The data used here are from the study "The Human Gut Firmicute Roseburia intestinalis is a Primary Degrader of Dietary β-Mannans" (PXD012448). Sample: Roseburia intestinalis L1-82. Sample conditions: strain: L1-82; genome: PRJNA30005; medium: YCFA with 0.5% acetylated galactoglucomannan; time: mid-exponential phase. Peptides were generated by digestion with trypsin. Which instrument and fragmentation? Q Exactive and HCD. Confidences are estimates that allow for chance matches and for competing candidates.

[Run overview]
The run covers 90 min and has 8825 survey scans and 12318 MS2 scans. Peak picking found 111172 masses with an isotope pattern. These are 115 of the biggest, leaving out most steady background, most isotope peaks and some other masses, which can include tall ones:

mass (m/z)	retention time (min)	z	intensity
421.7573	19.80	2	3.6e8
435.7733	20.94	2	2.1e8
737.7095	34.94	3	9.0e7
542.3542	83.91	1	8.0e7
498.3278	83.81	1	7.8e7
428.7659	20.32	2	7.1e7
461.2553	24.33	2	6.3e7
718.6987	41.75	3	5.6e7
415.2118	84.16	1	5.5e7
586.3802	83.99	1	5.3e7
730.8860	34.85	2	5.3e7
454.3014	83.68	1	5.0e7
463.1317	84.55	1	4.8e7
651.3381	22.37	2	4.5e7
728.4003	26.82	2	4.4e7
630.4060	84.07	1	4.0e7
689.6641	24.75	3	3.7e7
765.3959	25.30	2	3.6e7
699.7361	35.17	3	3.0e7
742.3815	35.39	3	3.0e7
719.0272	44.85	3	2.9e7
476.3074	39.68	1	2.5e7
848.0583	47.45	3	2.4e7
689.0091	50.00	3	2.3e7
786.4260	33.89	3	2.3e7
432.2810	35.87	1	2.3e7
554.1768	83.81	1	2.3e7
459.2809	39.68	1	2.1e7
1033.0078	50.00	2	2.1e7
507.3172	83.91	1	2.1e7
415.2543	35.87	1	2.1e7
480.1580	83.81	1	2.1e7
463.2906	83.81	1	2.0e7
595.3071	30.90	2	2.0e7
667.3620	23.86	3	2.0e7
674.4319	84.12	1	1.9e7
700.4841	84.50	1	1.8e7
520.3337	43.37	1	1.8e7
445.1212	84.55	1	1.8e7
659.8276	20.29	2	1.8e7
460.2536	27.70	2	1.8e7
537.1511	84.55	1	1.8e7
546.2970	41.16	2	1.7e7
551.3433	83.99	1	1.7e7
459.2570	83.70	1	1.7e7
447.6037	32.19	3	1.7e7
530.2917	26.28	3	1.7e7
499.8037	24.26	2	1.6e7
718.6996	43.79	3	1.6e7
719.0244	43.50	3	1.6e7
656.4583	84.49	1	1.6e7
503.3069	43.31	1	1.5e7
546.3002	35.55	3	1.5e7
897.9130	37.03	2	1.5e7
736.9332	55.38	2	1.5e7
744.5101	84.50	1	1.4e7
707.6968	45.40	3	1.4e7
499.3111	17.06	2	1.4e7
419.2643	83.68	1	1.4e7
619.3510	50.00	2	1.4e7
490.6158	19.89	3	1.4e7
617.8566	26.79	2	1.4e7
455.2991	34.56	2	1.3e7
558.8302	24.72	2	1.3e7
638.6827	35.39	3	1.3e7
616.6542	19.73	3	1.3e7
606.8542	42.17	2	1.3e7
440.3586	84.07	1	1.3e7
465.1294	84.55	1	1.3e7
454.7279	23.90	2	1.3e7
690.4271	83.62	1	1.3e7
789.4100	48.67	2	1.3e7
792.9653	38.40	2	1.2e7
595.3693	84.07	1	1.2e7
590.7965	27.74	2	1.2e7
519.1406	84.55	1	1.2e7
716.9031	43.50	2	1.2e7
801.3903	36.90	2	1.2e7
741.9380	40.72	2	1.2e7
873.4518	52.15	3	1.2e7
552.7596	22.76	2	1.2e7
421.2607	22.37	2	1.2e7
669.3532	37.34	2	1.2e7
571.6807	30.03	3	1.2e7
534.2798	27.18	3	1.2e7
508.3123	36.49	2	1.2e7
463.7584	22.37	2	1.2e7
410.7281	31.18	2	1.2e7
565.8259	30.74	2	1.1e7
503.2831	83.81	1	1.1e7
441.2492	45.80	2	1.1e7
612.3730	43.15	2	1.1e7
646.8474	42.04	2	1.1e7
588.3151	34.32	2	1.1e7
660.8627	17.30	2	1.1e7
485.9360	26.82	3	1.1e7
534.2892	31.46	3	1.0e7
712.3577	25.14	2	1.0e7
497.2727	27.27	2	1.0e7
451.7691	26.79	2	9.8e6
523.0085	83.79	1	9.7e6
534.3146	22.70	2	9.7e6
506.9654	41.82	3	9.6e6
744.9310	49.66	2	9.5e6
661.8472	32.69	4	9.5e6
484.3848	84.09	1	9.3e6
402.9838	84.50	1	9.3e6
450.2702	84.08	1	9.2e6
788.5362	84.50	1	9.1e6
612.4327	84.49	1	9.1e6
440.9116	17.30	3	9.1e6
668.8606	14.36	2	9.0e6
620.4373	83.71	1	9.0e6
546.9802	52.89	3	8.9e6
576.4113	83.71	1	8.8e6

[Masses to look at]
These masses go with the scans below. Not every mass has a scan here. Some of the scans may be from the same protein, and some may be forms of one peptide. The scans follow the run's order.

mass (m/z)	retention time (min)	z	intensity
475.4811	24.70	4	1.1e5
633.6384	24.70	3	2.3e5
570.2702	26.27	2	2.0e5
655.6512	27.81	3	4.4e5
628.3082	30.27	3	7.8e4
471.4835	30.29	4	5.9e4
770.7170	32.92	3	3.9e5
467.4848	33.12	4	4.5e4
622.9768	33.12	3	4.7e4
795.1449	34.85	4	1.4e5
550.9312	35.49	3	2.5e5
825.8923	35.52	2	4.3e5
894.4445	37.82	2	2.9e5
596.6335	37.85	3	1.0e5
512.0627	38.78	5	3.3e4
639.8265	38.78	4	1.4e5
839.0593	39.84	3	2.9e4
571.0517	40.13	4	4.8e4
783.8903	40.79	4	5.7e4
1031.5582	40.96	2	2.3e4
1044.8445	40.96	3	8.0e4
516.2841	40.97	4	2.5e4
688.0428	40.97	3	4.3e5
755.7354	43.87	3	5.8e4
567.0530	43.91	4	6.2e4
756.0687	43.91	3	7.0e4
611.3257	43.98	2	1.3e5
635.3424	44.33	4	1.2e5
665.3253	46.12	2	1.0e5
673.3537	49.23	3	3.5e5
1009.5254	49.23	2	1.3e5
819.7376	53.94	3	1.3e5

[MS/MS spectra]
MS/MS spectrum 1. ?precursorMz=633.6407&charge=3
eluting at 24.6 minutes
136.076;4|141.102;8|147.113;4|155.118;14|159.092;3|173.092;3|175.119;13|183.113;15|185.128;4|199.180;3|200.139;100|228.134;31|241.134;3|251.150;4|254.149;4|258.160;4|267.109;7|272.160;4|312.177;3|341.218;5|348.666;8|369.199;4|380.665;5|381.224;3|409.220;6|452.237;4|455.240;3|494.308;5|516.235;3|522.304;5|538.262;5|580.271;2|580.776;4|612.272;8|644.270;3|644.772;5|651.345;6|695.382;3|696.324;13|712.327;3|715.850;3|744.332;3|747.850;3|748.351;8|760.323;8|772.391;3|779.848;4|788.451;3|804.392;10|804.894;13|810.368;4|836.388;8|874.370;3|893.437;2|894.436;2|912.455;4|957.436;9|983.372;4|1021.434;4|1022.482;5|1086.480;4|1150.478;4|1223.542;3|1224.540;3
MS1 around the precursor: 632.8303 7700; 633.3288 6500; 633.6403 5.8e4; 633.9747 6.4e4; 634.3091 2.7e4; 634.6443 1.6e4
Putative IDs:
  NIIASLHEFNPM[Oxidation]M[Oxidation]GHR - near certain, 99%
Identified fragments: {"175.119": "y1", "185.128": "int(IA)", "200.139": "a2", "228.134": "b2", "251.150": "int(LH)", "254.149": "int(IAS-H2O)", "267.109": "int(HE)", "272.160": "int(IAS)", "312.177": "y2", "341.218": "b3", "348.666": "y6-CH4SO++", "369.199": "y3", "380.665": "y6++", "409.220": "int(ASLH)", "452.237": "y4-CH4SO", "516.235": "y4", "612.272": "y10-CH4SO++", "644.270": "y10++", "644.772": "y10++ isotope", "696.324": "y6-CH4SO", "712.327": "y12-CH4SO++", "744.332": "y12++", "747.850": "y13-CH4SO++", "760.323": "y6", "779.848": "y13++", "804.392": "y14-CH4SO++", "804.894": "y14-CH4SO++ isotope", "810.368": "y7-CH4SO", "836.388": "y14++", "874.370": "y7", "957.436": "y8-CH4SO", "1021.434": "y8", "1086.480": "y9-CH4SO", "1150.478": "y9", "1223.542": "y10-CH4SO", "1224.540": "y10-CH4SO isotope"}

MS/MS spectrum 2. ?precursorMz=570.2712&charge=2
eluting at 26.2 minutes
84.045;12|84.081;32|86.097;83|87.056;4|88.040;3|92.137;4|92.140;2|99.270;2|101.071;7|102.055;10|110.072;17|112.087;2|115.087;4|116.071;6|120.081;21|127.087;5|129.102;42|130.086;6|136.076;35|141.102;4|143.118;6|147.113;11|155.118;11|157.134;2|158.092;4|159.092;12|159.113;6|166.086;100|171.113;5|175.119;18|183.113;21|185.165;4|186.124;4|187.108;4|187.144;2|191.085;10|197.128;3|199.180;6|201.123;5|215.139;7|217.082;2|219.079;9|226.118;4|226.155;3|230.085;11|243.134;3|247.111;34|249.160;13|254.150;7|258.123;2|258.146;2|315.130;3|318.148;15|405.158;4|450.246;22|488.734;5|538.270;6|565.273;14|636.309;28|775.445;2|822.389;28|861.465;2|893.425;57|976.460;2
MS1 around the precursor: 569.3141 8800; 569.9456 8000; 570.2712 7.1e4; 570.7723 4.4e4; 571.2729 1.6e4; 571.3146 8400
Putative IDs:
  VM[Oxidation]AWADQFR - near certain, 99%
Identified fragments: {"84.045": "imm(Q-NH3)", "88.040": "imm(D)", "101.071": "imm(Q)", "112.087": "imm(R-NH3)", "120.081": "imm(F)", "158.092": "y1-NH3", "159.092": "imm(W)", "175.119": "y1", "183.113": "b2-CH4SO", "247.111": "b2", "254.150": "b3-CH4SO", "315.130": "int(ADQ)", "318.148": "b3", "405.158": "int(M[Oxidation]AW)", "450.246": "y3", "538.270": "p-CH4SO++", "565.273": "y4", "636.309": "y5", "822.389": "y6", "893.425": "y7", "976.460": "y8-CH4SO"}

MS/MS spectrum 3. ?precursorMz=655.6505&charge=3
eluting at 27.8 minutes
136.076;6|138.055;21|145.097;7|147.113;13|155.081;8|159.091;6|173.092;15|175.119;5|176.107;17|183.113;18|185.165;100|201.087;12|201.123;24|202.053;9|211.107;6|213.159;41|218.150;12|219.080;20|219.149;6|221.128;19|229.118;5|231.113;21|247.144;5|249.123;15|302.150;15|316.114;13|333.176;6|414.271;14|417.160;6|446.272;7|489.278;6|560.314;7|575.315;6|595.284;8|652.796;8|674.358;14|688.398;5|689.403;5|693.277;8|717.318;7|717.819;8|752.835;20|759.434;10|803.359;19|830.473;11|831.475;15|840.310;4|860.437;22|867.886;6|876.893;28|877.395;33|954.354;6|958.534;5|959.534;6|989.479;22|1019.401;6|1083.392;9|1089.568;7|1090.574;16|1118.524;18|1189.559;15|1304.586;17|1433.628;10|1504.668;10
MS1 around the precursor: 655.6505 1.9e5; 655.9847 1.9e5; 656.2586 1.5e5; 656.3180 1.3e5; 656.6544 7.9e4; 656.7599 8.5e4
Putative IDs:
  IVFTAEDAEEWNARGEK - near certain, 99%
Identified fragments: {"145.097": "int(TA-CO)", "147.113": "y1", "155.081": "int(TA-H2O)", "159.091": "imm(W)", "173.092": "int(TA)", "185.165": "a2", "201.087": "int(AE)", "213.159": "b2", "219.149": "int(VF-CO)", "221.128": "int(FT-CO)", "231.113": "int(FT-H2O)", "247.144": "int(VF)", "249.123": "int(FT)", "316.114": "int(AED)", "333.176": "y3", "417.160": "int(TAED)", "489.278": "y4", "560.314": "y5", "595.284": "y10++", "652.796": "y11++", "674.358": "y6", "717.318": "y12++", "717.819": "y12++ isotope", "752.835": "y13++", "803.359": "y14++", "860.437": "y7", "867.886": "y15-H2O++", "876.893": "y15++", "877.395": "y15++ isotope", "989.479": "y8", "1118.524": "y9", "1189.559": "y10", "1304.586": "y11", "1433.628": "y12", "1504.668": "y13"}
Looks chimeric with: AM[Oxidation]MQAAIEGLTR [z=2] - y1 175.119, b2 219.080, y4 446.272, y5 575.315, y6 688.398, y7 759.434, y8 830.473, y9 958.534, y10 1089.568

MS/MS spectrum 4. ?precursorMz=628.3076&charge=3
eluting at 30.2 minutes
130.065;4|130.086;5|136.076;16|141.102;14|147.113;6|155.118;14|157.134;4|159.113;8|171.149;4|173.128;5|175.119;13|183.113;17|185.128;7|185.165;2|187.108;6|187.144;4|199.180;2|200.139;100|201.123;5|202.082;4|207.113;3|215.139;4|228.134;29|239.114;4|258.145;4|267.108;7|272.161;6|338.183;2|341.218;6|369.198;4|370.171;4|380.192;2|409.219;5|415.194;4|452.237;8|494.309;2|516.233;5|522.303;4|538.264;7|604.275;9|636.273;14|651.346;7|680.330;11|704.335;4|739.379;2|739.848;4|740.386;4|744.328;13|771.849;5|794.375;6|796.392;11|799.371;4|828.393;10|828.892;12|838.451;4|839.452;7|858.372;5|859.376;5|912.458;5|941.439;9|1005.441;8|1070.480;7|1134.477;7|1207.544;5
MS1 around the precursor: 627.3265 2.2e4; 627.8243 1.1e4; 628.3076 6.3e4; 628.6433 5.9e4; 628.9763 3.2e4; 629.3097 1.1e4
Compared with scan 1, this peptide measures about 16.00 Da lighter. Shared peaks include scan 1's b2, b3, y1, y3 and y4. Shifted by that mass, divided by the ion's charge: that scan's y6 to 744.328, y7 to 858.372, y8 to 1005.441, y9 to 1134.477, y10++ to 636.273.
Putative IDs:
  NIIASLHEFNPMM[Oxidation]GHR - very likely, 95%
  NIIASLHEFNPM[Oxidation]MGHR - long shot, 5%
Identified fragments (top candidate): {"157.134": "int(IA-CO)", "173.128": "int(SL-CO)", "175.119": "y1", "183.113": "int(SL-H2O)", "185.128": "int(IA)", "200.139": "a2", "201.123": "int(SL)", "228.134": "b2", "239.114": "int(HE-CO)", "267.108": "int(HE)", "272.161": "int(IAS)", "338.183": "int(SLH)", "341.218": "b3", "369.198": "y3", "380.192": "int(LHE)", "409.219": "int(ASLH)", "452.237": "y4-CH4SO", "516.233": "y4", "604.275": "y10-CH4SO++", "636.273": "y10++", "680.330": "y6-CH4SO", "739.848": "y13-CH4SO++", "744.328": "y6", "771.849": "y13++", "794.375": "y7-CH4SO", "796.392": "y14-CH4SO++", "828.393": "y14++", "828.892": "y14++ isotope", "858.372": "y7", "859.376": "y7 isotope", "941.439": "y8-CH4SO", "1005.441": "y8", "1070.480": "y9-CH4SO", "1134.477": "y9", "1207.544": "y10-CH4SO"}
Looks chimeric with: GGSNVVGYLMQK [z=2] - y1 147.113, b3 202.082, b5 415.194, y6 739.379, y7 838.451

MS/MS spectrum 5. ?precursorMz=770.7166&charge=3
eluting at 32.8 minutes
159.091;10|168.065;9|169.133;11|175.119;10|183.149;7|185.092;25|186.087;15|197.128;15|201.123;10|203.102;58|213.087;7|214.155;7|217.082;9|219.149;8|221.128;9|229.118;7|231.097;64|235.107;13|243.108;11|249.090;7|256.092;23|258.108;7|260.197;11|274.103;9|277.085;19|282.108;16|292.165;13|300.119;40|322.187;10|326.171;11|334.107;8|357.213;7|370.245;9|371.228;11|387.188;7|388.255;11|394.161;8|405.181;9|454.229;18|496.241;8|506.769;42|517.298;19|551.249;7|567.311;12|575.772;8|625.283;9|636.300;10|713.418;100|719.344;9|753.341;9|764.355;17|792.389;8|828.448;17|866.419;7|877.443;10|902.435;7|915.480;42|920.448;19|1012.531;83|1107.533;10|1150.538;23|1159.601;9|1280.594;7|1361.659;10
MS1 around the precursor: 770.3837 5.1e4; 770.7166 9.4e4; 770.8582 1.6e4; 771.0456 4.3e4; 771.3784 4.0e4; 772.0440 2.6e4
Putative IDs:
  TEYKNQLGTDFPSDPVEQLK at M+1 - near certain, 99%
Identified fragments: {"169.133": "int(PV-CO)", "185.092": "int(PS)", "197.128": "int(PV)", "201.123": "int(VE-CO)", "203.102": "a2", "213.087": "b2-H2O", "217.082": "int(TD)", "229.118": "int(VE)", "231.097": "b2", "243.108": "int(NQ)", "256.092": "int(GTD-H2O)", "258.108": "int(EQ)", "260.197": "y2", "274.103": "int(GTD)", "282.108": "int(PSD-H2O)", "292.165": "int(YK)", "300.119": "int(PSD)", "326.171": "int(PVE)", "357.213": "y6++", "370.245": "y3-H2O", "371.228": "y3-NH3", "387.188": "int(LGTD)", "388.255": "y3", "394.161": "b3", "454.229": "int(PVEQ)", "496.241": "int(PSDPV)", "506.769": "y9++", "517.298": "y4", "567.311": "int(PVEQL)", "575.772": "b10++", "625.283": "int(PSDPVE)", "636.300": "b5", "713.418": "y6", "764.355": "b6", "828.448": "y7", "877.443": "b7", "915.480": "y8", "1012.531": "y9", "1150.538": "b10", "1159.601": "y10"}

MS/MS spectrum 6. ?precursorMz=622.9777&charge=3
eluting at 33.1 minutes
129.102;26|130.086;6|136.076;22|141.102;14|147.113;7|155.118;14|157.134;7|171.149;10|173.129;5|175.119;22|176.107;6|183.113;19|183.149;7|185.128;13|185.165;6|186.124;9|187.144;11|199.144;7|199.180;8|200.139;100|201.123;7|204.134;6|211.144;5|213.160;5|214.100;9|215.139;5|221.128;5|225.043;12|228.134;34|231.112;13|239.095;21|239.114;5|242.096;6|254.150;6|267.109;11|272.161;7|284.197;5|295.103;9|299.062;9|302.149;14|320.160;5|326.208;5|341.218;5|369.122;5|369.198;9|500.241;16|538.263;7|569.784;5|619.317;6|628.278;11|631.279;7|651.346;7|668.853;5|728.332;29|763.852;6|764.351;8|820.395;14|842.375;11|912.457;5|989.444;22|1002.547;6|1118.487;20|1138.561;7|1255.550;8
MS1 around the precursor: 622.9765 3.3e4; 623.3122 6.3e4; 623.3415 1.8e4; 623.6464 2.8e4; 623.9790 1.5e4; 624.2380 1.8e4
Relative to scan 4, the neutral mass is about 15.99 Da lighter. The peaks in common include scan 4's b2, b3, y1 and y3. Shifted by that mass: that scan's y4 to 500.241, y6 to 728.332, y7 to 842.375, y8 to 989.444, y9 to 1118.487.
Putative IDs:
  NIIASLHEFNPMMGHR - near certain, 99%
Identified fragments: {"157.134": "int(IA-CO)", "173.129": "int(SL-CO)", "175.119": "y1", "183.113": "int(SL-H2O)", "185.128": "int(IA)", "200.139": "a2", "201.123": "int(SL)", "228.134": "b2", "239.114": "int(HE-CO)", "254.150": "int(IAS-H2O)", "267.109": "int(HE)", "272.161": "int(IAS)", "341.218": "b3", "369.198": "y3", "500.241": "y4", "628.278": "y10++", "631.279": "y5", "728.332": "y6", "763.852": "y13++", "764.351": "y13++ isotope", "820.395": "y14++", "842.375": "y7", "989.444": "y8", "1118.487": "y9", "1255.550": "y10"}

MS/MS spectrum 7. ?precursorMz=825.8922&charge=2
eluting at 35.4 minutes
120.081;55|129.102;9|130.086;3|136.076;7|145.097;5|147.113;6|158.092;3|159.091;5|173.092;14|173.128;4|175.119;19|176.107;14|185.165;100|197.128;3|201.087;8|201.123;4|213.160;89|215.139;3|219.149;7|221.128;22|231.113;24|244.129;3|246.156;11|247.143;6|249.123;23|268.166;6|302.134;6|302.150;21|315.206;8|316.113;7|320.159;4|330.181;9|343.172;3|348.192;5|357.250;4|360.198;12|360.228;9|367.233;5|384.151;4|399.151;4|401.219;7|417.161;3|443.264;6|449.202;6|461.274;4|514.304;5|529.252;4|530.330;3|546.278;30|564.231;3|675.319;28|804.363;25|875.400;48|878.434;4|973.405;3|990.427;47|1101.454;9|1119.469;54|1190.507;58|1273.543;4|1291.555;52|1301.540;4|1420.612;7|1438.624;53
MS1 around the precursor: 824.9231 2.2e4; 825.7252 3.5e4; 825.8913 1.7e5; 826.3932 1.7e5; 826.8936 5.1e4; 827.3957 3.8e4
Against scan 3, this peptide measures about 314.16 Da lighter. Recurring here: that scan's b2. Moved by the same mass: scan 3's y4 to 175.119 (y1 here), y5 to 246.156 (y2 here), y6 to 360.198 (y3 here), y7 to 546.278 (y4 here), y8 to 675.319 (y5 here).
Putative IDs:
  IVFTAEDAEEWNAR - near certain, 99%
Identified fragments: {"120.081": "imm(F)", "145.097": "int(TA-CO)", "158.092": "y1-NH3", "159.091": "imm(W)", "173.092": "int(TA)", "175.119": "y1", "185.165": "a2", "201.087": "int(AE)", "213.160": "b2", "219.149": "int(VF-CO)", "221.128": "int(FT-CO)", "231.113": "int(FT-H2O)", "246.156": "y2", "247.143": "int(VF)", "249.123": "int(FT)", "302.134": "int(TAE)", "302.150": "int(FTA-H2O)", "316.113": "int(AED)", "320.159": "int(FTA)", "330.181": "int(VFT-H2O)", "343.172": "y3-NH3", "348.192": "int(VFT)", "360.198": "y3", "360.228": "b3", "417.161": "int(TAED)", "443.264": "b4-H2O", "449.202": "int(FTAE)", "461.274": "b4", "514.304": "b5-H2O", "529.252": "y4-NH3", "546.278": "y4", "675.319": "y5", "804.363": "y6", "875.400": "y7", "973.405": "y8-NH3", "990.427": "y8", "1101.454": "y9-H2O", "1119.469": "y9", "1190.507": "y10", "1273.543": "y11-H2O", "1291.555": "y11", "1420.612": "y12-H2O", "1438.624": "y12"}

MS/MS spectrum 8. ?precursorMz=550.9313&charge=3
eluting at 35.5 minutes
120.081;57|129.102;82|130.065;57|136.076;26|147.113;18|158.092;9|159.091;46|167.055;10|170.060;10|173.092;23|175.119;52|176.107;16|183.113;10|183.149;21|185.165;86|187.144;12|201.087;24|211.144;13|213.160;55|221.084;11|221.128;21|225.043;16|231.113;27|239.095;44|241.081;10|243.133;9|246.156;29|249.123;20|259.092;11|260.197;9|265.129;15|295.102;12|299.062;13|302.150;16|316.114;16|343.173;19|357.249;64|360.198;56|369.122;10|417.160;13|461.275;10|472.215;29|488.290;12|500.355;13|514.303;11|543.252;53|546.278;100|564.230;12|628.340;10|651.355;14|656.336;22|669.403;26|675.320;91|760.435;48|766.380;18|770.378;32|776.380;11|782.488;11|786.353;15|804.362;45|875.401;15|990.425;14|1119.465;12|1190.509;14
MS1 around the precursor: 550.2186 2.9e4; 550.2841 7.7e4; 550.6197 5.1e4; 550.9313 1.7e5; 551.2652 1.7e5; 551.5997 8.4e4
Same neutral mass as scan 7, in a different charge state and at about the same time. Shared peaks include that scan's y3, y4, y5, y6, y7, y8, y9 and y10.
Putative IDs:
  IVFTAEDAEEWNAR - near certain, 99%
Identified fragments: {"120.081": "imm(F)", "158.092": "y1-NH3", "159.091": "imm(W)", "173.092": "int(TA)", "175.119": "y1", "185.165": "a2", "201.087": "int(AE)", "213.160": "b2", "221.128": "int(FT-CO)", "231.113": "int(FT-H2O)", "241.081": "int(EE-H2O)", "246.156": "y2", "249.123": "int(FT)", "259.092": "int(EE)", "265.129": "y4-NH3++", "316.114": "int(AED)", "343.173": "y3-NH3", "360.198": "y3", "417.160": "int(TAED)", "461.275": "b4", "514.303": "b5-H2O", "546.278": "y4", "675.320": "y5", "776.380": "b7", "786.353": "y6-H2O", "804.362": "y6", "875.401": "y7", "990.425": "y8", "1119.465": "y9", "1190.509": "y10"}

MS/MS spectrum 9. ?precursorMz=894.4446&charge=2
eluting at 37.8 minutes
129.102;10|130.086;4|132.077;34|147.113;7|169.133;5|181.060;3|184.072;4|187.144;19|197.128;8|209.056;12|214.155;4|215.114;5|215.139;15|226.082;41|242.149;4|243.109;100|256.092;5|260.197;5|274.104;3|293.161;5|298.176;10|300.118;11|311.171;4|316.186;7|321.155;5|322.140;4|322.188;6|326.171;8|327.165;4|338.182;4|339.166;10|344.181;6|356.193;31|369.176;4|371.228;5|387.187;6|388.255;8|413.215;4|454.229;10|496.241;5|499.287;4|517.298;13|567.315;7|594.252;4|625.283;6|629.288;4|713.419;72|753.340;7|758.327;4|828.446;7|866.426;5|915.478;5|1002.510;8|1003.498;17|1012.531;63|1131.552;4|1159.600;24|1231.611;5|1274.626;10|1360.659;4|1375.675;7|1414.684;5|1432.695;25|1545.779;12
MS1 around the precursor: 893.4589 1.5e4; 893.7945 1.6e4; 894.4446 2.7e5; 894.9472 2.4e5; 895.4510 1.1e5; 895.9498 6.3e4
Putative IDs:
  NQLGTDFPSDPVEQLK - near certain, 99%
Identified fragments: {"129.102": "y1-H2O", "130.086": "y1-NH3", "147.113": "y1", "169.133": "int(PV-CO)", "197.128": "int(PV)", "214.155": "int(QL-CO)", "215.114": "a2", "226.082": "b2-NH3", "242.149": "int(QL)", "243.109": "b2", "256.092": "int(GTD-H2O)", "260.197": "y2", "274.104": "int(GTD)", "300.118": "int(PSD)", "326.171": "int(PVE)", "338.182": "b3-H2O", "339.166": "b3-NH3", "356.193": "b3", "371.228": "y3-NH3", "387.187": "int(LGTD)", "388.255": "y3", "413.215": "b4", "454.229": "int(PVEQ)", "496.241": "int(PSDPV)", "499.287": "y4-H2O", "517.298": "y4", "567.315": "int(PVEQL)", "625.283": "int(PSDPVE)", "629.288": "b6", "713.419": "y6", "828.446": "y7", "915.478": "y8", "1012.531": "y9", "1159.600": "y10", "1274.626": "y11", "1375.675": "y12", "1414.684": "y13-H2O", "1432.695": "y13", "1545.779": "y14"}

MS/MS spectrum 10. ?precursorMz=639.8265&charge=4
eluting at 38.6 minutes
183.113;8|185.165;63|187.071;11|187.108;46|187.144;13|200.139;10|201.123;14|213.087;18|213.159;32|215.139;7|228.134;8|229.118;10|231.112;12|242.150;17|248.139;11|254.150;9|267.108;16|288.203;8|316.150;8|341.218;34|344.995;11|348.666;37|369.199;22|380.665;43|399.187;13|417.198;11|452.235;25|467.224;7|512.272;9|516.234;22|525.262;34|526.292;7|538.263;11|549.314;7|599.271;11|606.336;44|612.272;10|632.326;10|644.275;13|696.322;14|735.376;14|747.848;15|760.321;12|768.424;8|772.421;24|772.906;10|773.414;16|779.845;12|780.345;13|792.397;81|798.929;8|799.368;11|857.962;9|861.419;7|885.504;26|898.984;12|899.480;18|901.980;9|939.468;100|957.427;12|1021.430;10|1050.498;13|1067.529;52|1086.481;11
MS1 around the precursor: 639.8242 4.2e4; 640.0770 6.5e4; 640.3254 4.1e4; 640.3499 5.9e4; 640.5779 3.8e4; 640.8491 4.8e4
Relative to scan 1, the neutral mass is about 657.38 Da heavier. Shared peaks include scan 1's y3, y4, y6, y6++, y8, y10++ and y13++. Moved by the same mass: scan 1's b2 to 885.504 (b8 here).
Putative IDs:
  SVETIKNIIASLHEFNPM[Oxidation]M[Oxidation]GHR - near certain, 99%
Identified fragments: {"187.108": "b2", "316.150": "b3", "341.218": "int(NII)", "348.666": "y6-CH4SO++", "369.199": "y3", "380.665": "y6++", "399.187": "b4-H2O", "417.198": "b4", "452.235": "y4-CH4SO", "467.224": "int(SLHE)", "512.272": "b5-H2O", "516.234": "y4", "599.271": "y5-CH4SO", "612.272": "y10-CH4SO++", "644.275": "y10++", "696.322": "y6-CH4SO", "747.848": "y13-CH4SO++", "760.321": "y6", "768.424": "b14++", "772.421": "b7", "779.845": "y13++", "780.345": "y13++ isotope", "885.504": "b8", "898.984": "b16++", "899.480": "b16++ isotope", "1021.430": "y8", "1086.481": "y9-CH4SO"}

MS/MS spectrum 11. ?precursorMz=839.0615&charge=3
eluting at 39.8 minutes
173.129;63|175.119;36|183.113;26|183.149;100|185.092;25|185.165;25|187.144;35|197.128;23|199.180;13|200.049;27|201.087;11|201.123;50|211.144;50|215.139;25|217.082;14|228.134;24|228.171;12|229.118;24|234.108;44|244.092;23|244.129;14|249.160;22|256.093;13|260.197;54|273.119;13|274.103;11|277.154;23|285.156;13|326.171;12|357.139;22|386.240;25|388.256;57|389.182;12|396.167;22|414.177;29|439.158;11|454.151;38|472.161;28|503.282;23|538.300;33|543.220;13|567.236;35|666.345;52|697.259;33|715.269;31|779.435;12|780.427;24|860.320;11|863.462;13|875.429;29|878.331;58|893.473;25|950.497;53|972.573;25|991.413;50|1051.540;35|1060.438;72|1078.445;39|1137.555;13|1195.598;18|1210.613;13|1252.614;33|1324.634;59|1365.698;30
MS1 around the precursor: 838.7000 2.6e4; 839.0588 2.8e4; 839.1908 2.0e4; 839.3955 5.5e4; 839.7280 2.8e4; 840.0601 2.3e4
Putative IDs:
  EFHEGDYISIDGTTGNIYDGAIK - near certain, 99%
Identified fragments: {"244.092": "int(DGA)", "256.093": "int(DGT-H2O)", "260.197": "y2", "273.119": "int(TGN)", "274.103": "int(DGT)", "285.156": "int(GNI)", "388.256": "y4", "396.167": "b3-H2O", "414.177": "b3", "439.158": "int(HEGD)", "503.282": "y5", "543.220": "b4", "666.345": "y6", "697.259": "b6-H2O", "715.269": "b6", "779.435": "y7", "860.320": "b7-H2O", "878.331": "b7", "893.473": "y8", "950.497": "y9", "991.413": "b8", "1051.540": "y10", "1060.438": "b9-H2O", "1078.445": "b9", "1324.634": "y13"}

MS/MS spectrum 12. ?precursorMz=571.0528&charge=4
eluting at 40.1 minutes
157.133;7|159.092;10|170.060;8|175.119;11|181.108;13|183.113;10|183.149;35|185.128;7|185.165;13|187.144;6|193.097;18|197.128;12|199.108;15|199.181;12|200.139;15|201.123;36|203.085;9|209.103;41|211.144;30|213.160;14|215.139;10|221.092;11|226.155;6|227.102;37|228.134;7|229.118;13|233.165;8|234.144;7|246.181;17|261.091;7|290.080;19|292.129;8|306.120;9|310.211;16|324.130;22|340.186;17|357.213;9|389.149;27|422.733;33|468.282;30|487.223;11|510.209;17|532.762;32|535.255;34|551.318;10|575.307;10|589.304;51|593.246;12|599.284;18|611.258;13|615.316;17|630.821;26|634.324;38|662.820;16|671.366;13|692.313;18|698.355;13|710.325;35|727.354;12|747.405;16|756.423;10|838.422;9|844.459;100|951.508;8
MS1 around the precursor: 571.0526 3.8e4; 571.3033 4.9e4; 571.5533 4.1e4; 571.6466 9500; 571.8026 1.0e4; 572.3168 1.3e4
Putative IDs:
  HADWTVKPEIM[Oxidation]IPLVC[Carbamidomethyl]EVK - near certain, 99%
Identified fragments: {"159.092": "imm(W)", "181.108": "a2", "183.113": "int(TV-H2O)", "183.149": "int(IP-CO)", "185.165": "int(LV-CO)", "199.108": "int(PE-CO)", "201.123": "int(TV)", "209.103": "b2", "211.144": "int(IP)", "213.160": "int(LV)", "226.155": "int(KP)", "227.102": "int(PE)", "229.118": "int(EV)", "246.181": "y2", "290.080": "int(C[Carbamidomethyl]E)", "306.120": "b3-H2O", "310.211": "int(PLV)", "324.130": "b3", "340.186": "int(PEI)", "357.213": "y3-H2O", "389.149": "int(VC[Carbamidomethyl]E)", "422.733": "y7++", "468.282": "int(KPEI)", "487.223": "int(PEIM[Oxidation])", "510.209": "b4", "532.762": "b9++", "535.255": "y4", "589.304": "b10++", "593.246": "b5-H2O", "599.284": "int(PLVC[Carbamidomethyl]E)", "611.258": "b5", "634.324": "y5", "662.820": "b11++", "692.313": "b6-H2O", "698.355": "int(PLVC[Carbamidomethyl]EV)", "710.325": "b6", "747.405": "y6", "838.422": "b7", "844.459": "y7"}

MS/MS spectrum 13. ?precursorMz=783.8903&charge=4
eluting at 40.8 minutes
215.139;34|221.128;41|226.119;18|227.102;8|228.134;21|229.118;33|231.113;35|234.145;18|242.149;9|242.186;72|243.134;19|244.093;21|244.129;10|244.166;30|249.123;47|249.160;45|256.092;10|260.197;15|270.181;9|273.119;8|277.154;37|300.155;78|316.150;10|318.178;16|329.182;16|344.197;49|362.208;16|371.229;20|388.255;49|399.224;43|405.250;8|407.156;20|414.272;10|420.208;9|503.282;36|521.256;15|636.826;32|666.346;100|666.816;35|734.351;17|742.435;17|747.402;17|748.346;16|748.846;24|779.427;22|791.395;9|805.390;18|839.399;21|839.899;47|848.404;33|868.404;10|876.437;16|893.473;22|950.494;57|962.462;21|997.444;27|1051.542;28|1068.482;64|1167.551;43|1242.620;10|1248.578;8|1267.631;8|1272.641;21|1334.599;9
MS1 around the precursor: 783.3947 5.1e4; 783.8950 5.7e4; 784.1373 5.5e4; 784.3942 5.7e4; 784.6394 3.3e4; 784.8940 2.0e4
Relative to scan 11, this peptide measures about 617.37 Da heavier. Shared peaks include scan 11's y2, y4, y5, y6, y7, y8, y9 and y10.
Putative IDs:
  FTLAGKEFHEGDYISIDGTTGNIYDGAIK - near certain, 99%
Identified fragments: {"215.139": "int(TL)", "221.128": "a2", "228.134": "int(NI)", "229.118": "int(ID)", "231.113": "b2-H2O", "242.149": "int(LAG)", "242.186": "y2-H2O", "244.093": "int(DGA)", "249.123": "b2", "249.160": "int(YI-CO)", "260.197": "y2", "273.119": "int(TGN)", "277.154": "int(YI)", "316.150": "int(SID)", "344.197": "b3-H2O", "362.208": "b3", "371.229": "y4-NH3", "388.255": "y4", "407.156": "int(YDGA)", "503.282": "y5", "666.346": "y6", "666.816": "b12++", "747.402": "b7", "748.346": "b13++", "748.846": "b13++ isotope", "779.427": "y7", "839.399": "b15-H2O++", "839.899": "b15-NH3++", "848.404": "b15++", "893.473": "y8", "950.494": "y9", "962.462": "b17++", "1051.542": "y10"}

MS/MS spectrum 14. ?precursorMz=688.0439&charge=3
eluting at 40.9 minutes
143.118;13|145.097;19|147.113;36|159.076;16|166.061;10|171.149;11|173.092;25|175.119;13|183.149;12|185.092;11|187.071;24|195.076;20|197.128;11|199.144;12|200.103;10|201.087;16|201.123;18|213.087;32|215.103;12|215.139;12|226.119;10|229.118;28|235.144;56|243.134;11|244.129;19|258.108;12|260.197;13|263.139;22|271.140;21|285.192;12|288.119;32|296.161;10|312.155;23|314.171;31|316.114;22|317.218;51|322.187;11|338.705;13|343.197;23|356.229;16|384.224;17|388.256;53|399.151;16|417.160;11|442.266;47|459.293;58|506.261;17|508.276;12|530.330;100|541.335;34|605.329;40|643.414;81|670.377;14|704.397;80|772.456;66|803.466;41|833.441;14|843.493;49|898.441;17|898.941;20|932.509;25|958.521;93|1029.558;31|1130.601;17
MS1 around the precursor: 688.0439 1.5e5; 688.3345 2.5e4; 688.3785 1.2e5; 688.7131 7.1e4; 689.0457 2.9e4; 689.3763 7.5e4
Putative IDs:
  YVKDVVVETADAEIAAAGIK - near certain, 99%
Identified fragments: {"145.097": "int(TA-CO)", "147.113": "y1", "159.076": "int(AD-CO)", "171.149": "int(VV-CO)", "173.092": "int(TA)", "187.071": "int(AD)", "199.144": "int(VV)", "200.103": "int(AAG)", "201.087": "int(AE)", "201.123": "int(VE-CO)", "215.103": "int(DV)", "215.139": "int(EI-CO)", "229.118": "int(VE)", "235.144": "a2", "243.134": "int(EI)", "244.129": "int(KD)", "258.108": "int(ADA)", "260.197": "y2", "263.139": "b2", "271.140": "int(AAAG)", "288.119": "int(TAD)", "314.171": "int(DVV)", "316.114": "int(DAE)", "317.218": "y3", "343.197": "int(VKD)", "388.256": "y4", "417.160": "int(ETAD)", "442.266": "y5-NH3", "459.293": "y5", "506.261": "b4", "508.276": "b9-H2O++", "530.330": "y6", "605.329": "b5", "643.414": "y7", "704.397": "b6", "772.456": "y8", "803.466": "b7", "843.493": "y9", "932.509": "b8", "958.521": "y10", "1029.558": "y11", "1130.601": "y12"}

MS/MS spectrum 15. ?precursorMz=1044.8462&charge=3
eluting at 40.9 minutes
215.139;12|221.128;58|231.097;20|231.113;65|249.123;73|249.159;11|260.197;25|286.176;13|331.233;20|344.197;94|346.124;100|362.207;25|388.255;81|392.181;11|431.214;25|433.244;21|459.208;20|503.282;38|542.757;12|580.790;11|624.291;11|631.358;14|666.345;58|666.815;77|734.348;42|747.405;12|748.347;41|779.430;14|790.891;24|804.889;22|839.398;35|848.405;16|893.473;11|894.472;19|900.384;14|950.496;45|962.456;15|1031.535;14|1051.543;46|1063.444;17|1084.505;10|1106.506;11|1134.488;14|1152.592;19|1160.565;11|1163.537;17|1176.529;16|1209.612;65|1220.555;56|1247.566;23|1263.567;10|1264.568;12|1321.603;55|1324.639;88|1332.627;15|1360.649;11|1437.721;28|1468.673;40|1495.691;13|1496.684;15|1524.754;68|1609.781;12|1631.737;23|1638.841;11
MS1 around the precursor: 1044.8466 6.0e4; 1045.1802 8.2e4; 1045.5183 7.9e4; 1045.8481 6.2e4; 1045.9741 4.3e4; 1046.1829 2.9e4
The same neutral mass as scan 13, in a different charge state and at about the same time. The peaks in common include scan 13's y2, y4, y5, y6, y7, y8, y9 and y10.
Putative IDs:
  FTLAGKEFHEGDYISIDGTTGNIYDGAIK - near certain, 99%
Identified fragments: {"215.139": "int(TL)", "221.128": "a2", "231.113": "b2-H2O", "249.123": "b2", "260.197": "y2", "286.176": "int(TLA)", "331.233": "y3", "344.197": "b3-H2O", "362.207": "b3", "388.255": "y4", "392.181": "int(DYI)", "433.244": "b4", "503.282": "y5", "580.790": "b10++", "666.345": "y6", "666.815": "b12++", "747.405": "b7", "748.347": "b13++", "779.430": "y7", "804.889": "b14++", "839.398": "b15-H2O++", "848.405": "b15++", "893.473": "y8", "894.472": "b8", "950.496": "y9", "962.456": "b17++", "1031.535": "b9", "1051.543": "y10", "1152.592": "y11", "1160.565": "b10", "1209.612": "y12", "1324.639": "y13", "1332.627": "b12", "1437.721": "y14", "1495.691": "b13", "1496.684": "b13 isotope", "1524.754": "y15"}

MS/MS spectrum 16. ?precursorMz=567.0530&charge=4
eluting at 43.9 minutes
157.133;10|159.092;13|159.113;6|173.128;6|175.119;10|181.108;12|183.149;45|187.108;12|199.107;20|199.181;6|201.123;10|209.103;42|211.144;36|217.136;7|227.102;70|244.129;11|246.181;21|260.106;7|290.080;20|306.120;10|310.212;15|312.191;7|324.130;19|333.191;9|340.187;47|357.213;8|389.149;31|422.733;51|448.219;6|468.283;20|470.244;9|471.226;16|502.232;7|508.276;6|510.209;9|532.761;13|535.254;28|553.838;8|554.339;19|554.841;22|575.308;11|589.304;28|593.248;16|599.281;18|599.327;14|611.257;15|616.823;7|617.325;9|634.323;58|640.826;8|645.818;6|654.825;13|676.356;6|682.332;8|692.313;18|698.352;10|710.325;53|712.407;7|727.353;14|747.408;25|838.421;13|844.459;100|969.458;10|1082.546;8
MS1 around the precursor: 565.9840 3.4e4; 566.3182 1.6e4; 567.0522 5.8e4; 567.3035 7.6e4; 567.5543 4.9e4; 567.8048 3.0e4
Against scan 12, this peptide measures about 16.00 Da lighter. The peaks in common include scan 12's b9++, b10++, y2, y4, y5, y6, y7 and y7++. Moved by the same mass, divided by the ion's charge: that scan's b11++ to 654.825.
Putative IDs:
  HADWTVKPEIMIPLVC[Carbamidomethyl]EVK - near certain, 99%
Identified fragments: {"159.092": "imm(W)", "173.128": "int(TV-CO)", "181.108": "a2", "183.149": "int(IP-CO)", "199.107": "int(PE-CO)", "201.123": "int(TV)", "209.103": "b2", "211.144": "int(IP)", "227.102": "int(PE)", "246.181": "y2", "260.106": "int(VC[Carbamidomethyl])", "290.080": "int(C[Carbamidomethyl]E)", "306.120": "b3-H2O", "310.212": "int(PLV)", "324.130": "b3", "340.187": "int(PEI)", "357.213": "y3-H2O", "389.149": "int(VC[Carbamidomethyl]E)", "422.733": "y7++", "468.283": "int(KPEI)", "470.244": "int(PLVC[Carbamidomethyl])", "471.226": "int(PEIM)", "502.232": "int(DWTV)", "510.209": "b4", "532.761": "b9++", "535.254": "y4", "589.304": "b10++", "593.248": "b5-H2O", "611.257": "b5", "634.323": "y5", "645.818": "b11-H2O++", "654.825": "b11++", "682.332": "a6", "692.313": "b6-H2O", "698.352": "int(PLVC[Carbamidomethyl]EV)", "710.325": "b6", "747.408": "y6", "838.421": "b7", "844.459": "y7"}

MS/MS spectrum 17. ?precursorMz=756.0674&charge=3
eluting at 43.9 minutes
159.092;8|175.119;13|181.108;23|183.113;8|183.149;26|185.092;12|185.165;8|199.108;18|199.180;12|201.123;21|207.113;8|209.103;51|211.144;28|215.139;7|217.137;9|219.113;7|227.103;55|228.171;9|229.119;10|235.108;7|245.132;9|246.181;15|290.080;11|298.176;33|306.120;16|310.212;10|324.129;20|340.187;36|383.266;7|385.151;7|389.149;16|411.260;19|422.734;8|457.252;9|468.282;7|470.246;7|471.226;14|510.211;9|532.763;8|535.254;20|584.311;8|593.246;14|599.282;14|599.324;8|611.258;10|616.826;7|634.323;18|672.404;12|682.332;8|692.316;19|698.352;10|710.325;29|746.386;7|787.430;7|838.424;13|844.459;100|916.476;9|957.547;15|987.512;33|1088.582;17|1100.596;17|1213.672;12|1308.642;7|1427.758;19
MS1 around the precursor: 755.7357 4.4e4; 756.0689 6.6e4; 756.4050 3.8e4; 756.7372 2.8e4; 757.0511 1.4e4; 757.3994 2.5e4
Putative IDs:
  HADWTVKPEIMIPLVC[Carbamidomethyl]EVK at M+1 - near certain, 99%
Identified fragments: {"159.092": "imm(W)", "181.108": "a2", "183.113": "int(TV-H2O)", "183.149": "int(IP-CO)", "199.108": "int(PE-CO)", "201.123": "int(TV)", "209.103": "b2", "211.144": "int(IP)", "217.137": "int(IM-CO)", "227.103": "int(PE)", "228.171": "y2-H2O", "229.119": "int(EV)", "245.132": "int(IM)", "246.181": "y2", "290.080": "int(C[Carbamidomethyl]E)", "306.120": "b3-H2O", "310.212": "int(PLV)", "324.129": "b3", "340.187": "int(PEI)", "389.149": "int(VC[Carbamidomethyl]E)", "422.734": "y7++", "468.282": "int(KPEI)", "470.246": "int(PLVC[Carbamidomethyl])", "471.226": "int(PEIM)", "510.211": "b4", "532.763": "b9++", "535.254": "y4", "584.311": "int(PEIMI)", "593.246": "b5-H2O", "599.282": "int(PLVC[Carbamidomethyl]E)", "611.258": "b5", "634.323": "y5", "682.332": "a6", "692.316": "b6-H2O", "698.352": "int(PLVC[Carbamidomethyl]EV)", "710.325": "b6", "838.424": "b7", "844.459": "y7", "957.547": "y8", "1088.582": "y9", "1308.642": "b11", "1427.758": "y12"}

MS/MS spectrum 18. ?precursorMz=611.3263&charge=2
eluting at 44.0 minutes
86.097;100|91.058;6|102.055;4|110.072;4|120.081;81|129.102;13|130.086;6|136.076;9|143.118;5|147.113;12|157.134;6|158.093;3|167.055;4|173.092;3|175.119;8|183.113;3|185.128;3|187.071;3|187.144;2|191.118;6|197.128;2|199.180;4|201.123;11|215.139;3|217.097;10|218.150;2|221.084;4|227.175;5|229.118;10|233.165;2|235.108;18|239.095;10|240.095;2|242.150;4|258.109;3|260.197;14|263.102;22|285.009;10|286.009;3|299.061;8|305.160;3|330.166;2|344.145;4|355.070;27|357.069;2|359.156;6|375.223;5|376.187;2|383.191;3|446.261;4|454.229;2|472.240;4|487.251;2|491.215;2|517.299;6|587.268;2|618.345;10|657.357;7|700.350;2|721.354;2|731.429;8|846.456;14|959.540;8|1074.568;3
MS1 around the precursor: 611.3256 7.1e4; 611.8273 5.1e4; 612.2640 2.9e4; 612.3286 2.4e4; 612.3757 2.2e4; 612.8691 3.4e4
Putative IDs:
  FDIDLTAADLK - near certain, 99%
Identified fragments: {"86.097": "imm(L/I)", "120.081": "imm(F)", "129.102": "y1-H2O", "130.086": "y1-NH3", "147.113": "y1", "173.092": "int(TA)", "187.071": "int(AD)", "187.144": "int(LT-CO)", "197.128": "int(LT-H2O)", "201.123": "int(DI-CO)", "215.139": "int(LT)", "229.118": "int(DI)", "235.108": "a2", "258.109": "int(AAD)", "260.197": "y2", "263.102": "b2", "330.166": "int(DLT)", "344.145": "int(DID)", "359.156": "int(TAAD)", "375.223": "y3", "376.187": "b3", "446.261": "y4", "491.215": "b4", "517.299": "y5", "618.345": "y6", "731.429": "y7", "846.456": "y8", "959.540": "y9", "1074.568": "y10"}

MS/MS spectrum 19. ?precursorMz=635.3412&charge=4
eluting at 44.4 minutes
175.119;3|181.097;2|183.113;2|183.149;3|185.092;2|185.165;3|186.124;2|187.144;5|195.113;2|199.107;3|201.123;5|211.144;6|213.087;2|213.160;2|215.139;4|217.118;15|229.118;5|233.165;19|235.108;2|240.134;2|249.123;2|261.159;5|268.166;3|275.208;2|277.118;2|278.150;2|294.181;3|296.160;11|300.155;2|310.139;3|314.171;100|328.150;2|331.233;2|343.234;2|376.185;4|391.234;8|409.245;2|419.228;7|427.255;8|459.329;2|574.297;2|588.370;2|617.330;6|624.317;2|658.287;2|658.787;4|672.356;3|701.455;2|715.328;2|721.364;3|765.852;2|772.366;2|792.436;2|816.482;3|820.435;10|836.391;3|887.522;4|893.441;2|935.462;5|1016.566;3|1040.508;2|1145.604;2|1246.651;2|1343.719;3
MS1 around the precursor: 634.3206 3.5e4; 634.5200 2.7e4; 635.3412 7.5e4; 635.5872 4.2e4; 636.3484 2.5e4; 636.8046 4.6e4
Putative IDs:
  FLDPPLHEFVPTEEADIEKLAK - very likely, 90%
Identified fragments: {"201.123": "y2-NH3", "233.165": "a2", "261.159": "b2", "300.155": "int(ADI)", "310.139": "int(DPP)", "328.150": "int(PTE)", "331.233": "y3", "376.185": "b3", "459.329": "y4", "574.297": "int(PPLHE)", "588.370": "y5", "624.317": "int(PLHEF)", "672.356": "y12++", "701.455": "y6", "721.364": "int(PPLHEF)", "792.436": "a7", "816.482": "y7", "820.435": "b7", "887.522": "y8", "1016.566": "y9", "1040.508": "b18++", "1145.604": "y10", "1246.651": "y11"}

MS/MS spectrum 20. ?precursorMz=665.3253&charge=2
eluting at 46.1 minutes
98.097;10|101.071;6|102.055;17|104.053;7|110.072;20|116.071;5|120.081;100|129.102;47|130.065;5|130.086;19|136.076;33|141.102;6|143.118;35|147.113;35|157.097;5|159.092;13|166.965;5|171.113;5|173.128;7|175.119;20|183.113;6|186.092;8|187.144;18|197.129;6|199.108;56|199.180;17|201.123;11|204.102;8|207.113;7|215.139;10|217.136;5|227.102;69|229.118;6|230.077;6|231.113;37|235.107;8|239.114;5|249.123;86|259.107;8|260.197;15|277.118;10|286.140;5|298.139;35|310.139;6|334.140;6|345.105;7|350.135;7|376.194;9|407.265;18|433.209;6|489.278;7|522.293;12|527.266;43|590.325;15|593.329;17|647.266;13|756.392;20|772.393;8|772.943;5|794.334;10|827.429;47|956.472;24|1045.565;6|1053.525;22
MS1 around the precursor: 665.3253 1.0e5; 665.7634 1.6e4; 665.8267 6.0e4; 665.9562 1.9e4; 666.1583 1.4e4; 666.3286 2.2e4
Putative IDs:
  EFPEAYADFLK - near certain, 99%
Identified fragments: {"102.055": "a1", "120.081": "imm(F)", "129.102": "y1-H2O", "130.086": "y1-NH3", "136.076": "imm(Y)", "147.113": "y1", "199.108": "int(PE-CO)", "207.113": "int(AY-CO)", "227.102": "int(PE)", "235.107": "int(AY)", "249.123": "a2", "259.107": "b2-H2O", "260.197": "y2", "277.118": "b2", "298.139": "int(PEA)", "334.140": "int(ADF)", "350.135": "int(YAD)", "407.265": "y3", "522.293": "y4", "527.266": "y9++", "593.329": "y5", "647.266": "int(PEAYAD)", "756.392": "y6", "827.429": "y7", "956.472": "y8", "1053.525": "y9"}
Looks chimeric with: IITHPNFNGNTLDNDIM[Oxidation]LIKLSSPATLNSR [z=5] - y1 175.119, y3 376.194, y4 489.278, y5 590.325, y10 1045.565

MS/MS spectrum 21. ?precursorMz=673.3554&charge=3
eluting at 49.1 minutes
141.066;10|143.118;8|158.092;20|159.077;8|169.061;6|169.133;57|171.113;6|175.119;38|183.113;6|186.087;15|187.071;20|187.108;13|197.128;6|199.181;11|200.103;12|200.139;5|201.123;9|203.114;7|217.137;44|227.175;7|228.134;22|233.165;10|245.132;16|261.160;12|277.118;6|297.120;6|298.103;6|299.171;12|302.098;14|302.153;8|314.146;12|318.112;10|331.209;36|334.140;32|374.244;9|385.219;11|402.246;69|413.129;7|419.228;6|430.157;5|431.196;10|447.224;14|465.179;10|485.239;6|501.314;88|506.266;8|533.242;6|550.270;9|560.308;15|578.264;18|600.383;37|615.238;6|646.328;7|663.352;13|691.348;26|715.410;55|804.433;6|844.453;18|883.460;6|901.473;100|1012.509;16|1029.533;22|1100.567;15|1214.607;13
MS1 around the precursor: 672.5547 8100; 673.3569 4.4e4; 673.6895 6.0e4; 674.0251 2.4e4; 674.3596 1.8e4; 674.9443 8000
Putative IDs:
  LMGEFLINAQGEDVVAGVR - near certain, 99%
Identified fragments: {"143.118": "int(VA-CO)", "158.092": "y1-NH3", "159.077": "int(GE-CO)", "169.061": "int(GE-H2O)", "171.113": "int(VA)", "175.119": "y1", "186.087": "int(NA)", "187.071": "int(GE)", "199.181": "int(LI-CO)", "200.103": "int(AQ)", "200.139": "int(IN-CO)", "217.137": "a2", "227.175": "int(LI)", "228.134": "int(IN)", "233.165": "int(FL-CO)", "245.132": "b2", "261.160": "int(FL)", "277.118": "int(EF)", "299.171": "int(INA)", "302.098": "int(GED)", "302.153": "b3", "314.146": "int(NAQ)", "318.112": "int(MGE)", "331.209": "y3", "334.140": "int(GEF)", "374.244": "int(FLI)", "385.219": "y4-NH3", "402.246": "y4", "430.157": "int(QGED)", "431.196": "b4", "447.224": "int(GEFL)", "465.179": "int(MGEF)", "501.314": "y5", "506.266": "y10-H2O++", "550.270": "a5", "578.264": "b5", "600.383": "y6", "663.352": "a6", "691.348": "b6", "715.410": "y7", "804.433": "b7", "844.453": "y8", "883.460": "y9-H2O", "901.473": "y9", "1012.509": "y10-NH3", "1029.533": "y10", "1100.567": "y11", "1214.607": "y12"}

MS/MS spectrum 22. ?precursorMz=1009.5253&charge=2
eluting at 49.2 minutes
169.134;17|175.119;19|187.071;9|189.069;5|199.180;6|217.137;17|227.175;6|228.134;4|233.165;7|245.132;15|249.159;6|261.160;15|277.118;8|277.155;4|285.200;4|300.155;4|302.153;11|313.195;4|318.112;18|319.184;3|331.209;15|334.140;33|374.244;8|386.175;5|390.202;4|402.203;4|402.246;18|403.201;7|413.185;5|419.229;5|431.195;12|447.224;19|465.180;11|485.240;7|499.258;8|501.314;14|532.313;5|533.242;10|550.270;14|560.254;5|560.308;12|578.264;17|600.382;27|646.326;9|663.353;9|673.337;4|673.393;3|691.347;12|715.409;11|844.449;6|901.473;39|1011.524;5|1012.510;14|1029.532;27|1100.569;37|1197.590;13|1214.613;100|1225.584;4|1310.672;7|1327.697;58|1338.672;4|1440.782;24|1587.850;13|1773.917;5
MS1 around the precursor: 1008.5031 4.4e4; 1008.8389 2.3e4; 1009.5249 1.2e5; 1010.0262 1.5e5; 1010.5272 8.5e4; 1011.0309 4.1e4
Same neutral mass as scan 21, at another charge and at about the same time. Shared peaks include scan 21's y5, y6, y7, y8, y9, y10, y11 and y12.
Putative IDs:
  LMGEFLINAQGEDVVAGVR - near certain, 99%
Identified fragments: {"175.119": "y1", "187.071": "int(GE)", "189.069": "int(MG)", "199.180": "int(LI-CO)", "217.137": "a2", "227.175": "int(LI)", "228.134": "int(IN)", "233.165": "int(FL-CO)", "245.132": "b2", "261.160": "int(FL)", "277.118": "int(EF)", "302.153": "b3", "318.112": "int(MGE)", "331.209": "y3", "334.140": "int(GEF)", "374.244": "int(FLI)", "390.202": "int(EFL)", "402.246": "y4", "403.201": "a4", "413.185": "b4-H2O", "431.195": "b4", "447.224": "int(GEFL)", "465.180": "int(MGEF)", "501.314": "y5", "550.270": "a5", "560.254": "b5-H2O", "578.264": "b5", "600.382": "y6", "663.353": "a6", "673.337": "b6-H2O", "691.347": "b6", "715.409": "y7", "844.449": "y8", "901.473": "y9", "1011.524": "y10-H2O", "1012.510": "y10-NH3", "1029.532": "y10", "1100.569": "y11", "1197.590": "y12-NH3", "1214.613": "y12", "1310.672": "y13-NH3", "1327.697": "y13", "1440.782": "y14", "1587.850": "y15", "1773.917": "y17"}

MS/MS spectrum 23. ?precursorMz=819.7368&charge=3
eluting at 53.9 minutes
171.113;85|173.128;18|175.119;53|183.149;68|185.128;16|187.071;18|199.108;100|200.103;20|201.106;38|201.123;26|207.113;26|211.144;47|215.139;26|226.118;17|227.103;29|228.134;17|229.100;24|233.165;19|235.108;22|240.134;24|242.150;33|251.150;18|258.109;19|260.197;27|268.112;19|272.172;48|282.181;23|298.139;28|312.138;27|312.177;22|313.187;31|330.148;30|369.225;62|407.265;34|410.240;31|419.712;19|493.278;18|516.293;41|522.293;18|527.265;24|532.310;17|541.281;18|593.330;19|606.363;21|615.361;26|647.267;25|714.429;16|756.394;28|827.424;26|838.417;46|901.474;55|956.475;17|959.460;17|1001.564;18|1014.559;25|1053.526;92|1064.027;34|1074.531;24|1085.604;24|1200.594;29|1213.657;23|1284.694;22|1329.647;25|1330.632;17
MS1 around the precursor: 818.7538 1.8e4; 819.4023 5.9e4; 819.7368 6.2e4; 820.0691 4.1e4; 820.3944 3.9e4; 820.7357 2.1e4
Putative IDs:
  TPMPIAQMEKEFPEAYADFLK at M+1 - near certain, 98%
Identified fragments: {"171.113": "a2", "199.108": "b2", "260.197": "y2", "282.181": "int(PIA)", "298.139": "int(PEA)", "312.138": "b3-H2O", "313.187": "int(IAQ)", "330.148": "b3", "407.265": "y3", "410.240": "int(PIAQ)", "522.293": "y4", "527.265": "y9++", "541.281": "int(PIAQM)", "593.330": "y5", "647.267": "int(PEAYAD)", "756.394": "y6", "827.424": "y7", "956.475": "y8", "1053.526": "y9", "1064.027": "y18++", "1200.594": "y10", "1329.647": "y11"}

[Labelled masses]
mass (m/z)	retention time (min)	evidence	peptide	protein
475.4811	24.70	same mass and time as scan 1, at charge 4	NIIASLHEFNPM[Oxidation]M[Oxidation]GHR	ppdK
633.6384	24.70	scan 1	NIIASLHEFNPM[Oxidation]M[Oxidation]GHR	ppdK
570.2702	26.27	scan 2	VM[Oxidation]AWADQFR	ppdK
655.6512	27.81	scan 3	IVFTAEDAEEWNARGEK	ppdK
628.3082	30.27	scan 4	NIIASLHEFNPMM[Oxidation]GHR (site uncertain)	ppdK
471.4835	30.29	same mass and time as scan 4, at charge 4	NIIASLHEFNPMM[Oxidation]GHR (site uncertain)	ppdK
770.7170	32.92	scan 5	TEYKNQLGTDFPSDPVEQLK at M+1	ppdK
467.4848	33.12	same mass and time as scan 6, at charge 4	NIIASLHEFNPMMGHR	ppdK
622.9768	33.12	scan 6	NIIASLHEFNPMMGHR	ppdK
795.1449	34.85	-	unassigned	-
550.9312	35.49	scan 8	IVFTAEDAEEWNAR	ppdK
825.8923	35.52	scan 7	IVFTAEDAEEWNAR	ppdK
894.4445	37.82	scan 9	NQLGTDFPSDPVEQLK	ppdK
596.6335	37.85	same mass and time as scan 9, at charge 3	NQLGTDFPSDPVEQLK	ppdK
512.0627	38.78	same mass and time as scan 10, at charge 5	SVETIKNIIASLHEFNPM[Oxidation]M[Oxidation]GHR	ppdK
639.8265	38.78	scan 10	SVETIKNIIASLHEFNPM[Oxidation]M[Oxidation]GHR	ppdK
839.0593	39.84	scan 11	EFHEGDYISIDGTTGNIYDGAIK	ppdK
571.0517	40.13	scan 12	HADWTVKPEIM[Oxidation]IPLVC[Carbamidomethyl]EVK	ppdK
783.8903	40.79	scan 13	FTLAGKEFHEGDYISIDGTTGNIYDGAIK	ppdK
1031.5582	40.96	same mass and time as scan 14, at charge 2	YVKDVVVETADAEIAAAGIK	ppdK
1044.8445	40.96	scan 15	FTLAGKEFHEGDYISIDGTTGNIYDGAIK	ppdK
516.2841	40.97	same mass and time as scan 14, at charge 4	YVKDVVVETADAEIAAAGIK	ppdK
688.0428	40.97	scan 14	YVKDVVVETADAEIAAAGIK	ppdK
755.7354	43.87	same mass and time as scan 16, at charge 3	HADWTVKPEIMIPLVC[Carbamidomethyl]EVK	ppdK
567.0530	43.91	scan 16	HADWTVKPEIMIPLVC[Carbamidomethyl]EVK	ppdK
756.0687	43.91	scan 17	HADWTVKPEIMIPLVC[Carbamidomethyl]EVK at M+1	ppdK
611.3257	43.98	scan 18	FDIDLTAADLK	ppdK
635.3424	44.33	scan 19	FLDPPLHEFVPTEEADIEKLAK	ppdK
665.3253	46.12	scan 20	EFPEAYADFLK	ppdK
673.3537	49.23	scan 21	LMGEFLINAQGEDVVAGVR	ppdK
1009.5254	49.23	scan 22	LMGEFLINAQGEDVVAGVR	ppdK
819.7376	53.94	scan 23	TPMPIAQMEKEFPEAYADFLK at M+1	ppdK

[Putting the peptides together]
- Scans 1, 2, 3, 4, 5, 6, 7, 8, 9, 10, 11, 12, 13, 14, 15, 16, 17, 18, 19, 20, 21, 22 and 23: 16 peptides of Pyruvate, phosphate dikinase (ppdK, A0AAQ2UFV3). These scans cover residues 171-181, 189-208, 271-310, 410-426, 486-514, 527-535, 621-642, 647-668, 698-716 and 720-739 of its 880 residues.